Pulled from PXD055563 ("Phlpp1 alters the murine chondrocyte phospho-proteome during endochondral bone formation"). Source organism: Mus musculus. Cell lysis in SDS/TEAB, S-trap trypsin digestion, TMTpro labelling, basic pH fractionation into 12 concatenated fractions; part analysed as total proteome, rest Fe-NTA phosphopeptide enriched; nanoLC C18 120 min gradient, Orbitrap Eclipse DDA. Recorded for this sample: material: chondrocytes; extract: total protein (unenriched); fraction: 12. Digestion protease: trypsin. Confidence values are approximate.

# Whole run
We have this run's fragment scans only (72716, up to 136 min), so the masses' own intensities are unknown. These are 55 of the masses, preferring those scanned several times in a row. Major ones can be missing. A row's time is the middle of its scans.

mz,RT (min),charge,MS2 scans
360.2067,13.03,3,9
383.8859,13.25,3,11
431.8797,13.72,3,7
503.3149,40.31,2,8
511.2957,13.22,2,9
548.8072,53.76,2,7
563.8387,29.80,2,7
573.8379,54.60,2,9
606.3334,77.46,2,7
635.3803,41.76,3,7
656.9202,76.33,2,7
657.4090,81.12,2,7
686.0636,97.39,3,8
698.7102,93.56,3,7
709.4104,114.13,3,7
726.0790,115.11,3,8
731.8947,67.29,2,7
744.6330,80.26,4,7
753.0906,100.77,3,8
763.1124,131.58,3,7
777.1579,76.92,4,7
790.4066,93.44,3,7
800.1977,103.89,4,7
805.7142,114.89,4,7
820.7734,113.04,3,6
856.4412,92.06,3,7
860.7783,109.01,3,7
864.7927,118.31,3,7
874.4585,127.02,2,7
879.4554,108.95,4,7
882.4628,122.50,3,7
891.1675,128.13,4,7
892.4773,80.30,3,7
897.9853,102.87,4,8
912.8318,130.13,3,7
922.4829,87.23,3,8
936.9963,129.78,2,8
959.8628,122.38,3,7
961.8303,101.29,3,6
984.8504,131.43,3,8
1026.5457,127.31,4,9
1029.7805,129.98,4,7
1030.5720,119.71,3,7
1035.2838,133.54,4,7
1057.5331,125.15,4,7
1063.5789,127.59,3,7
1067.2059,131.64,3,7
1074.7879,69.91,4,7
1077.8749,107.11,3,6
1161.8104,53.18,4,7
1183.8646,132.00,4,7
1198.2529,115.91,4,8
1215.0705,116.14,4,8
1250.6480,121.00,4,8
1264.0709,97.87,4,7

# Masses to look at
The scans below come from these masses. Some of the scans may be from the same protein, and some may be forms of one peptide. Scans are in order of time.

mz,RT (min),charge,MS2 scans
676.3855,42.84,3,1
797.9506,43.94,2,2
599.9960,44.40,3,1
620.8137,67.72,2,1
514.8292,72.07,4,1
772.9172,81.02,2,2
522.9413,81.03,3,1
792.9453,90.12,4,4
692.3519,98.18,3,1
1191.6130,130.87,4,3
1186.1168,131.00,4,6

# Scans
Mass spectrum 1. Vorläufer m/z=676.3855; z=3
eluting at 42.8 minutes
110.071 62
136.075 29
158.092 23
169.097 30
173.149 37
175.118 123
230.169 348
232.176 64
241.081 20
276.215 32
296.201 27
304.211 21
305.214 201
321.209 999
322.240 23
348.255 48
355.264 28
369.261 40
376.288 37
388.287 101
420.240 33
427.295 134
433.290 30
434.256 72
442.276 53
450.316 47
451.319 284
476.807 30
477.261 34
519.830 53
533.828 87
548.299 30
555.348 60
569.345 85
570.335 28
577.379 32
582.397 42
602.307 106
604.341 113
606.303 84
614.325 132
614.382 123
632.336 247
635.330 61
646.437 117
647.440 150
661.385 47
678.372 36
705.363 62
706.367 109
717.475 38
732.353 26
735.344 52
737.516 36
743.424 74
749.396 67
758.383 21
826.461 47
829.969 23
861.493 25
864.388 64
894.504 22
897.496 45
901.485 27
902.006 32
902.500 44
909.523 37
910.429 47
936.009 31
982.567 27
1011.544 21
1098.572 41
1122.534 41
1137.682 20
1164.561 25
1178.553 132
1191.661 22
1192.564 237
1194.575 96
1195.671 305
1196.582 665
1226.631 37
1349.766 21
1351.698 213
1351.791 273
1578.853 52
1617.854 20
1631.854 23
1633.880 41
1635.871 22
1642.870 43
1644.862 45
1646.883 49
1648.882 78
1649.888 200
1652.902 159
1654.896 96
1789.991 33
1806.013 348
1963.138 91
Suggested sequence: (tmtpro)-K(tmtpro)QSNAM(ox)EYK(tmtpro), probability 90%
Protein: Calnexin (Canx, P35564)
Explained peaks:
  136.075 immonium Y
  305.214 tag ion
  369.261 b(1)++
  433.290 b(2)++
  451.319 y(1)+
  476.807 b(3)++
  533.828 b(4)++
  569.345 b(5)++
  614.382 y(2)+
  737.516 b(1)+
  743.424 y(3)+
  826.461 y(4)-CH4SO+
  897.496 y(5)-CH4SO+
  1011.544 y(6)-CH4SO+
  1098.572 y(7)-CH4SO+
  1137.682 b(5)+
  1226.631 y(8)-CH4SO+
  1349.766 b(7)-CH4SO+

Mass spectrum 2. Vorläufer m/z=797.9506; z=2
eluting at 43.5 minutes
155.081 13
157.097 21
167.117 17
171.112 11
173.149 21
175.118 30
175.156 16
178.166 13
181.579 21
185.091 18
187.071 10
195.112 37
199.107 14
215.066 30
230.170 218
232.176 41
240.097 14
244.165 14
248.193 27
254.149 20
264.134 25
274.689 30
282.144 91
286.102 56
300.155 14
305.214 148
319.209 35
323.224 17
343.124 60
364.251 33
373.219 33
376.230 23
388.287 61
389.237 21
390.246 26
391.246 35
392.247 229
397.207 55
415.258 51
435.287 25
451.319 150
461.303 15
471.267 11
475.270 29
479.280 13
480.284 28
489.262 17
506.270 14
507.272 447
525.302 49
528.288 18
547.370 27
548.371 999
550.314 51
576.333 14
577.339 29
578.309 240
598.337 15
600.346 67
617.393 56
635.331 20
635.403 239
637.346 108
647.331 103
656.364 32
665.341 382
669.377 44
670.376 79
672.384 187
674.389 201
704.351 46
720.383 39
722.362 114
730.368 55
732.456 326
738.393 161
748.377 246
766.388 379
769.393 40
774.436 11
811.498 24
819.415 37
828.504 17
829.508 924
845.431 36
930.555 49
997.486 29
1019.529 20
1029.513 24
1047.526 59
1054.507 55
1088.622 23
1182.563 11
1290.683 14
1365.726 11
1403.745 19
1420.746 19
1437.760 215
Suggested sequence: (tmtpro)-SDASTPPSPK(tmtpro), probability 99%
Protein: Calnexin (Canx, P35564)
Explained peaks:
  157.097 int PS-CO
  167.117 int PP-CO
  171.112 int TP-CO
  185.091 int PS
  187.071 int DA
  195.112 int PP
  199.107 int TP
  264.134 int PPS-H2O
  282.144 int PPS
  305.214 tag ion
  364.251 a(1)+
  392.247 b(1)+
  415.258 y(5)++
  451.319 y(1)+
  479.280 a(2)+
  489.262 b(2)-H2O+
  507.272 b(2)+
  548.371 y(2)+
  550.314 a(3)+
  578.309 b(3)+
  617.393 y(3)-H2O+
  635.403 y(3)+
  637.346 a(4)+
  647.331 b(4)-H2O+
  665.341 b(4)+
  732.456 y(4)+
  738.393 a(5)+
  748.377 b(5)-H2O+
  766.388 b(5)+
  811.498 y(5)-H2O+
  829.508 y(5)+
  845.431 b(6)-H2O+
  930.555 y(6)+
  1019.529 a(8)+
  1029.513 b(8)-H2O+
  1047.526 b(8)+
  1088.622 y(8)+

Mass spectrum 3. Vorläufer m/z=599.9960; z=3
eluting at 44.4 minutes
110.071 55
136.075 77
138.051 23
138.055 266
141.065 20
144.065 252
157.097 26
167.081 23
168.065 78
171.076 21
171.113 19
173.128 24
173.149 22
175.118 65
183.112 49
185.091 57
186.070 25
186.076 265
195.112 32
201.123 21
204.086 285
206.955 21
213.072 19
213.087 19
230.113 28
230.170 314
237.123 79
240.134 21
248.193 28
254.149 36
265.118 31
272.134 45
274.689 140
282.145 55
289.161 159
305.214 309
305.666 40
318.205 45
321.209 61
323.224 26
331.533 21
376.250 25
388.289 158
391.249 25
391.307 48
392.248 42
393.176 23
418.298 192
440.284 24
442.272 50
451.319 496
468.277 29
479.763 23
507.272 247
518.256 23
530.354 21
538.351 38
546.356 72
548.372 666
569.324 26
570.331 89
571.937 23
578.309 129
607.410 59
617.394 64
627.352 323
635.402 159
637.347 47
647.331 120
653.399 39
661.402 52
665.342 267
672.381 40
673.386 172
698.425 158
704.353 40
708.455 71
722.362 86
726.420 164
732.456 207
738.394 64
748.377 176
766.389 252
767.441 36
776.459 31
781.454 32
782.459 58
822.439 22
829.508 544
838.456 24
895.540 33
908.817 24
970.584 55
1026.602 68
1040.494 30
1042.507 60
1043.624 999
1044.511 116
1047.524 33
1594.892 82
Suggested sequence: (tmtpro)-SDASTPPSPK(tmtpro) + O-linked sugar of composition HexNAc1 (+203.079 Da) (site open), probability 90%
Protein: Calnexin (Canx, P35564)
Explained peaks:
  138.055 HexNAc fragment
  144.065 HexNAc fragment
  157.097 int PS-CO
  167.081 int PS-H2O
  168.065 HexNAc-2H2O
  185.091 int PS
  186.076 HexNAc-H2O
  195.112 int PP
  204.086 HexNAc
  274.689 y(2)++
  282.145 int PPS
  305.214 tag ion
  318.205 y(3)++
  392.248 b(1)+
  451.319 y(1)+
  507.272 b(2)+
  548.372 y(2)+
  578.309 b(3)+
  617.394 y(3)-H2O+
  635.402 y(3)+
  637.347 a(4)+
  647.331 b(4)-H2O+
  665.342 b(4)+
  732.456 y(4)+
  738.394 a(5)+
  748.377 b(5)-H2O+
  766.389 b(5)+
  829.508 y(5)+
  1047.524 b(8)+
  1594.892 Y0+

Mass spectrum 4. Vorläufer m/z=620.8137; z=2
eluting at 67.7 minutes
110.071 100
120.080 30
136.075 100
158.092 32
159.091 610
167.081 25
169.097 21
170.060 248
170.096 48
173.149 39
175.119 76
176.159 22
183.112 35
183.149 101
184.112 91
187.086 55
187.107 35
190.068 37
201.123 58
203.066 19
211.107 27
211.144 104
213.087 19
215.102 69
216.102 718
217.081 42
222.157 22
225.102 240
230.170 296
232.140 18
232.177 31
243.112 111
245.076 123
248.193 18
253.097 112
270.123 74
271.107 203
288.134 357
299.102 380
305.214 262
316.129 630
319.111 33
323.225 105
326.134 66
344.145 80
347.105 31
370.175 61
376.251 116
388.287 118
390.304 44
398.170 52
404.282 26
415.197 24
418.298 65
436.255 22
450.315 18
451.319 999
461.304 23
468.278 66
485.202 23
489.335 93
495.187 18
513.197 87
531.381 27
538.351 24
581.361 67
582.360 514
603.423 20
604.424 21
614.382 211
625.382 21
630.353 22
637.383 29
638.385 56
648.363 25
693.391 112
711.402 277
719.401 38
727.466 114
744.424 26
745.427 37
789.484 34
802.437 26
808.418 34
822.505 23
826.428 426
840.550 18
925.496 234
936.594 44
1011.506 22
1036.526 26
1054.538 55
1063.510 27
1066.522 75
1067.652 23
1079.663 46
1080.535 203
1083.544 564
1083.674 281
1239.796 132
Suggested sequence: WEVDEMK(tmtpro), probability 99%
Protein: Calnexin (Canx, P35564)
Explained peaks:
  159.091 immonium W
  288.134 a(2)+
  305.214 tag ion
  316.129 b(2)+
  326.134 int EVD-H2O
  344.145 int EVD
  415.197 b(3)+
  451.319 y(1)+
  582.360 y(2)+
  693.391 y(3)-H2O+
  711.402 y(3)+
  808.418 y(4)-H2O+
  826.428 y(4)+
  925.496 y(5)+
  1036.526 y(6)-H2O+
  1054.538 y(6)+

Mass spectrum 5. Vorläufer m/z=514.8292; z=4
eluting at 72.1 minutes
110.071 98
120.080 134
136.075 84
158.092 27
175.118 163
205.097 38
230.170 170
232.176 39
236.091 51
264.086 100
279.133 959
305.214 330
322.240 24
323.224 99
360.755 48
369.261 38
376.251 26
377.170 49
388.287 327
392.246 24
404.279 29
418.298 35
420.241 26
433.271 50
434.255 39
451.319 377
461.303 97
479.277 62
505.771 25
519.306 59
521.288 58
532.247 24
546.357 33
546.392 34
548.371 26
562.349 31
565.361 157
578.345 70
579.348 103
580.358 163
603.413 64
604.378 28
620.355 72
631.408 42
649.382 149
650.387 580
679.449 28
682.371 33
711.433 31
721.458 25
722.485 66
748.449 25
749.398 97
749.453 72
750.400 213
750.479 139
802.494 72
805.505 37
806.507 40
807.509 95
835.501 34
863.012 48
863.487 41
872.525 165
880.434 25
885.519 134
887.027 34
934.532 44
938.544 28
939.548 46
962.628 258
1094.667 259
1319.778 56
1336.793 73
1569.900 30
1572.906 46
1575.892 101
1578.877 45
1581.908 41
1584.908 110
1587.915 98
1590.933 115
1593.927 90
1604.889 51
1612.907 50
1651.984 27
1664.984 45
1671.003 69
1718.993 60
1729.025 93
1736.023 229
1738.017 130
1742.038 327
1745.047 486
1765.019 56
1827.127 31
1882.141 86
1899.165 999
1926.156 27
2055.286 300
Suggested sequence: (tmtpro)-K(tmtpro)LEDLELK(tmtpro)R, probability 90%
Protein: Serine/threonine-protein phosphatase 2A 56 kDa regulatory subunit epsilon isoform (Ppp2r5e, Q61151)
Explained peaks:
  158.092 y(1)-NH3+
  175.118 y(1)+
  305.214 tag ion
  360.755 y(3)++
  369.261 b(1)++
  604.378 b(5)++
  962.628 y(5)+
  1094.667 b(4)+
  1319.778 y(8)+
  1336.793 b(6)+

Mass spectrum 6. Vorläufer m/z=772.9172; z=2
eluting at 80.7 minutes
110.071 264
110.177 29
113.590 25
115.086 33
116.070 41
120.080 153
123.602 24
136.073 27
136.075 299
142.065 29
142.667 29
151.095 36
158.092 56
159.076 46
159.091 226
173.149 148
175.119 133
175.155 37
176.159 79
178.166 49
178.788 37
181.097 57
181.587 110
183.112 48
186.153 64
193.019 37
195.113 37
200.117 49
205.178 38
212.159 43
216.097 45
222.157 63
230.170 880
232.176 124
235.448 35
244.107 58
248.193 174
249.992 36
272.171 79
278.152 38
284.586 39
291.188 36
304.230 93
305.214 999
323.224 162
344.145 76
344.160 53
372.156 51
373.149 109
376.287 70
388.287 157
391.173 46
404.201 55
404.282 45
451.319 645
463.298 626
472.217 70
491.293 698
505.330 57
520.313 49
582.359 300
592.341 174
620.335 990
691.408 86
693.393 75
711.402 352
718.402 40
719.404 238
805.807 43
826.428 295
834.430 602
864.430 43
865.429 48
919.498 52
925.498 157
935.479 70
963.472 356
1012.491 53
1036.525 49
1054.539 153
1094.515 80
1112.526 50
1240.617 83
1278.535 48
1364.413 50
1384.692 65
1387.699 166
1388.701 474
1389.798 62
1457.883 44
Compared with scan 4, the neutral mass is about 304.21 Da heavier. Recurring here: scan 4's y(1)+, y(2)+, y(3)+, y(4)+, y(5)+ and y(6)+. Moved by the same mass: that scan's b(2)+ to 620.335, b(3)+ to 719.404.
Suggested sequence: (tmtpro)-WEVDEMK(tmtpro), probability 99%
Protein: Calnexin (Canx, P35564)
Explained peaks:
  159.091 immonium W
  305.214 tag ion
  344.145 int EVD
  451.319 y(1)+
  463.298 a(1)+
  491.293 b(1)+
  582.359 y(2)+
  592.341 a(2)+
  620.335 b(2)+
  691.408 a(3)+
  693.393 y(3)-H2O+
  711.402 y(3)+
  719.404 b(3)+
  826.428 y(4)+
  834.430 b(4)+
  925.498 y(5)+
  935.479 a(5)+
  963.472 b(5)+
  1036.525 y(6)-H2O+
  1054.539 y(6)+
  1094.515 b(6)+

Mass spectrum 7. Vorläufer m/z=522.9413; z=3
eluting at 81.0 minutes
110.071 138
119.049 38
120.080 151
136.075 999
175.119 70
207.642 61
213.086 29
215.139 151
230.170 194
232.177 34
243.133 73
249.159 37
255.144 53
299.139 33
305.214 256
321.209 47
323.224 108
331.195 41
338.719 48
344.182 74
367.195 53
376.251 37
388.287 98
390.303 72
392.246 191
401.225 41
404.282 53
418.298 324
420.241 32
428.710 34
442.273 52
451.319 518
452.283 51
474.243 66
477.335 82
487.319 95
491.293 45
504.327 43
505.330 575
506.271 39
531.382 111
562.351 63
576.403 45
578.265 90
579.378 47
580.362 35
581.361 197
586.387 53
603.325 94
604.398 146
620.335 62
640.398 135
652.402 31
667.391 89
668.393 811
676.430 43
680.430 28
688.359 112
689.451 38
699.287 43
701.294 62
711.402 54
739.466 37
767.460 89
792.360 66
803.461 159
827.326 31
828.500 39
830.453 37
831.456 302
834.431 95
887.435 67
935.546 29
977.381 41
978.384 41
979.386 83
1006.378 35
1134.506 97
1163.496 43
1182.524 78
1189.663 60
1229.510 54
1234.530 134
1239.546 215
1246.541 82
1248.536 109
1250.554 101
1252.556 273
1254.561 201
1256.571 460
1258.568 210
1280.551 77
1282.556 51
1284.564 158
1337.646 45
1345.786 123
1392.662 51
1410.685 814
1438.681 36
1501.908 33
Suggested sequence: unidentified

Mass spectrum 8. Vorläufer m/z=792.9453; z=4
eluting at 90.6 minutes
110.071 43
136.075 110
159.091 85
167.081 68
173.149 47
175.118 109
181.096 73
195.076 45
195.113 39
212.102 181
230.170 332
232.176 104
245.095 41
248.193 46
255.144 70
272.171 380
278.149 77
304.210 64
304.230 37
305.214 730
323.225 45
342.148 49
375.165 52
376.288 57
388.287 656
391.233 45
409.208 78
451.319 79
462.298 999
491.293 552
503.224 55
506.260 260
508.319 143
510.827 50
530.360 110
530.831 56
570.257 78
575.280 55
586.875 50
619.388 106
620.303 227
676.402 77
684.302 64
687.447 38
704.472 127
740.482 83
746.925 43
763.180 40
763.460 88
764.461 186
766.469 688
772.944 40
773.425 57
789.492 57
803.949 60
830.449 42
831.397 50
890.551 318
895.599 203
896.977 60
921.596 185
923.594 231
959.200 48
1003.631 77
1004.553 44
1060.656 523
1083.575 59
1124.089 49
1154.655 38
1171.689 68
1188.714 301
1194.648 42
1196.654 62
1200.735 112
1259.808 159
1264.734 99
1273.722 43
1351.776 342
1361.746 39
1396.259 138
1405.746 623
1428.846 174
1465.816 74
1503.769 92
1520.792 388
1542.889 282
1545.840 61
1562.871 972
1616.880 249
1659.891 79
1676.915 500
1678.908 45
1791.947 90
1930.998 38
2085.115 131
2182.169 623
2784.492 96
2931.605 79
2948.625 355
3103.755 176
Suggested sequence: (tmtpro)-WK(tmtpro)PPM(ox)IDNPNYQGIWK(tmtpro)PR, probability 99%
Protein: Calnexin (Canx, P35564)
Explained peaks:
  136.075 immonium Y
  159.091 immonium W
  175.118 y(1)+
  195.113 int PP
  212.102 int NP
  245.095 int PM(ox)
  255.144 y(2)-NH3+
  272.171 y(2)+
  305.214 tag ion
  342.148 int PPM(ox)
  375.165 int PNY
  462.298 b(2)++
  491.293 b(1)+
  503.224 int PNYQ
  510.827 b(3)++
  530.360 int K(tmtpro)P
  530.831 y(6)++
  570.257 int PPM(ox)ID
  619.388 int WK(tmtpro)
  684.302 int PPM(ox)IDN
  687.447 y(3)-NH3+
  704.472 y(3)+
  746.925 b(7)++
  773.425 y(10)-NH3++
  789.492 int GIWK(tmtpro)
  803.949 b(8)++
  830.449 y(11)-NH3++
  890.551 y(4)+
  895.599 a(2)+
  923.594 b(2)+
  1003.631 y(5)+
  1060.656 y(6)+
  1083.575 b(13)++
  1171.689 y(7)-NH3+
  1188.714 y(7)+
  1200.735 b(5)-CH4SO+
  1264.734 b(5)+
  1351.776 y(8)+
  1428.846 b(7)-CH4SO+
  1465.816 y(9)+
  1542.889 b(8)-CH4SO+
  1545.840 y(10)-NH3+
  1562.871 y(10)+
  1659.891 y(11)-NH3+
  1676.915 y(11)+
  1791.947 y(12)+
  2085.115 y(15)-CH4SO+
  2182.169 y(16)-CH4SO+

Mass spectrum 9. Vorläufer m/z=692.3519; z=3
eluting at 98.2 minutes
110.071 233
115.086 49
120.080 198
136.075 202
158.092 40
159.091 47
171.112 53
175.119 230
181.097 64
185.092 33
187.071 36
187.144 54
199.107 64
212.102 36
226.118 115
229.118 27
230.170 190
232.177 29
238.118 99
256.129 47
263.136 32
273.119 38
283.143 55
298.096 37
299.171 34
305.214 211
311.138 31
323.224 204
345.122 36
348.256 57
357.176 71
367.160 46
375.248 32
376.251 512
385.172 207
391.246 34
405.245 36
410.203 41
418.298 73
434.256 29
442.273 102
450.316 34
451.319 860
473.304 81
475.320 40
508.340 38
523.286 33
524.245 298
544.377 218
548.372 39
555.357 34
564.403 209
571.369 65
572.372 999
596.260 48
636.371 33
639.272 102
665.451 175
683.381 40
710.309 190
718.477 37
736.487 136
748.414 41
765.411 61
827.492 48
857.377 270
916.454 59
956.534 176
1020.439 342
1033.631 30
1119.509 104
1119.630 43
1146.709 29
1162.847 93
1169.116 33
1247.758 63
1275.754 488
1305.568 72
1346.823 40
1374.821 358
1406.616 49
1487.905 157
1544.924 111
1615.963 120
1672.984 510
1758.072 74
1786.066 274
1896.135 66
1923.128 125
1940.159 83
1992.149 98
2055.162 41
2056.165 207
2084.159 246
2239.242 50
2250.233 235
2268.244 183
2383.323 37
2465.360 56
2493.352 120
Suggested sequence: (tmtpro)-APVPTGEVYFADSFDR, probability 99%
Protein: Calnexin (Canx, P35564)
Explained peaks:
  120.080 immonium F
  136.075 immonium Y
  158.092 y(1)-NH3+
  175.119 y(1)+
  238.118 int PTG-H2O
  256.129 int PTG
  273.119 y(2)-NH3+
  305.214 tag ion
  348.256 a(1)+
  376.251 b(1)+
  385.172 int PTGE
  473.304 b(2)+
  524.245 y(4)+
  544.377 a(3)+
  572.372 b(3)+
  639.272 y(5)+
  710.309 y(6)+
  827.492 b(6)+
  857.377 y(7)+
  956.534 b(7)+
  1020.439 y(8)+
  1119.509 y(9)+
  1305.568 y(11)+
  1406.616 y(12)+

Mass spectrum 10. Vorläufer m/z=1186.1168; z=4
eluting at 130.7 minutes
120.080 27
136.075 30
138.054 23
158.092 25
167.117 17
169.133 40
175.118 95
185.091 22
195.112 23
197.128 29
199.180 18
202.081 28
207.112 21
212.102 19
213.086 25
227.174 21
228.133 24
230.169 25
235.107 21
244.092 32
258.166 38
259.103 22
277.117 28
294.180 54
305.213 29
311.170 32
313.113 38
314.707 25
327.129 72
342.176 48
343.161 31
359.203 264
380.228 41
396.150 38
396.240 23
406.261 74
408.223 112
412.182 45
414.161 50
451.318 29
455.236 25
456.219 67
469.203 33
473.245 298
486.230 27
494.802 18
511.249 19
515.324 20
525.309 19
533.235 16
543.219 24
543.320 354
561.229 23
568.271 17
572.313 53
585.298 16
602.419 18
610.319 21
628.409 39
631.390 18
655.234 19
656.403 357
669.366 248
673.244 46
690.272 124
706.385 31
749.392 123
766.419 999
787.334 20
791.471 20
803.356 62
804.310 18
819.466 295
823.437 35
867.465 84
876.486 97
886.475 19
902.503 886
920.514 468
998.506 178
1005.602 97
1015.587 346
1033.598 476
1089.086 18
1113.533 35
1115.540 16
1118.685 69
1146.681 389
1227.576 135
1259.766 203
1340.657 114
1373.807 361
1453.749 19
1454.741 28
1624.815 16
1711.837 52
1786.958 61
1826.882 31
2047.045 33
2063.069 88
Suggested sequence: (tmtpro)-THLYTLILNPDNSFEILVDQSVVNSGNLLNDMTPPVNPSR, probability 99%
Protein: Calnexin (Canx, P35564)
Explained peaks:
  120.080 immonium F
  136.075 immonium Y
  158.092 y(1)-NH3+
  167.117 int PP-CO
  169.133 int PV-CO
  175.118 y(1)+
  185.091 int PS
  195.112 int PP
  197.128 int PV
  199.180 int LI-CO
  202.081 int NS
  207.112 int SF-CO
  212.102 int NP
  213.086 int PD
  227.174 int LI
  228.133 int LN
  235.107 int SF
  244.092 int DQ
  259.103 int NSG
  277.117 int FE
  294.180 int PPV
  305.213 tag ion
  311.170 int PVN
  327.129 int NPD
  342.176 y(3)-NH3+
  343.161 int VDQ
  359.203 y(3)+
  406.261 b(1)+
  408.223 int PPVN
  414.161 int PDNS
  455.236 y(4)-H2O+
  456.219 y(4)-NH3+
  473.245 y(4)+
  515.324 a(2)+
  525.309 b(2)-H2O+
  543.320 b(2)+
  561.229 int PDNSF
  572.313 y(5)+
  628.409 a(3)+
  656.403 b(3)+
  669.366 y(6)+
  690.272 int PDNSFE
  749.392 y(7)-NH3+
  766.419 y(7)+
  791.471 a(4)+
  819.466 b(4)+
  867.465 y(8)+
  902.503 b(5)-H2O+
  920.514 b(5)+
  998.506 y(9)+
  1005.602 a(6)+
  1015.587 b(6)-H2O+
  1033.598 b(6)+
  1113.533 y(10)+
  1118.685 a(7)+
  1146.681 b(7)+
  1227.576 y(11)+
  1259.766 b(8)+
  1340.657 y(12)+
  1373.807 b(9)+
  1453.749 y(13)+
  1454.741 y(13)+ 13C
  1624.815 y(15)+
  1711.837 y(16)+
  1786.958 b(13)+
  2063.069 b(15)+

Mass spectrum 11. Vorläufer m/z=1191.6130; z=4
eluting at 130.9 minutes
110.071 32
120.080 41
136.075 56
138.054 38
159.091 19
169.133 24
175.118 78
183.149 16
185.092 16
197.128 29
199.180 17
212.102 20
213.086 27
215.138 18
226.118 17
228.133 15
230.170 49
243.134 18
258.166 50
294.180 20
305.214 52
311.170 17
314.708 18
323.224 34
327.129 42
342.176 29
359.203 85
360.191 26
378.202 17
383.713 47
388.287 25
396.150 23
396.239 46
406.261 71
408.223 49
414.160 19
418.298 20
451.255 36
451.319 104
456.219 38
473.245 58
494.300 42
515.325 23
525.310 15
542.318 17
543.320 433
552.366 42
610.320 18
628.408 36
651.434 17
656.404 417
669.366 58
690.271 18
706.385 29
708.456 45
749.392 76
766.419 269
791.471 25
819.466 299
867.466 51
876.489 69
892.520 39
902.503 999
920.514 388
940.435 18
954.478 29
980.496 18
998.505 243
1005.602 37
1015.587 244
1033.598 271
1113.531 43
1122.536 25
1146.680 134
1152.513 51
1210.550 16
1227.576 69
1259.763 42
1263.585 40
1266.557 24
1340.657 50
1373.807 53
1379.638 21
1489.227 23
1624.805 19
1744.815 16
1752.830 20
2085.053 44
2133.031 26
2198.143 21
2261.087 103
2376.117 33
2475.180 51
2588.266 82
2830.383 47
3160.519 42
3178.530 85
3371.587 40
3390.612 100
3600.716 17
Suggested sequence: not identified

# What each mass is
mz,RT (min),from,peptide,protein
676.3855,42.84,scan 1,(tmtpro)-K(tmtpro)QSNAM(ox)EYK(tmtpro),Canx
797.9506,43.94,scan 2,(tmtpro)-SDASTPPSPK(tmtpro),Canx
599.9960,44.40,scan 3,"(tmtpro)-SDASTPPSPK(tmtpro) and O-linked sugar of composition HexNAc1 (+203.079 Da), position not fixed by the fragments",Canx
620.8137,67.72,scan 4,WEVDEMK(tmtpro),Canx
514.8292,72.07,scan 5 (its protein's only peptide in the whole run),(tmtpro)-K(tmtpro)LEDLELK(tmtpro)R,Ppp2r5e (rests on one peptide)
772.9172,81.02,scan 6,(tmtpro)-WEVDEMK(tmtpro),Canx
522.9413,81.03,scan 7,unassigned,-
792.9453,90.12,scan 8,(tmtpro)-WK(tmtpro)PPM(ox)IDNPNYQGIWK(tmtpro)PR,Canx
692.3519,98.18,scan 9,(tmtpro)-APVPTGEVYFADSFDR,Canx
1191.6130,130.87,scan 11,unassigned,-
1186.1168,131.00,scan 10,(tmtpro)-THLYTLILNPDNSFEILVDQSVVNSGNLLNDMTPPVNPSR,Canx

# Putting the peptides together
- Scans 1, 2, 3, 4, 6, 8, 9 and 10: 6 peptides of Calnexin (Canx, P35564). These scans cover residues 49-58, 63-78, 105-111, 236-275, 384-401 and 508-516 of its 591 residues.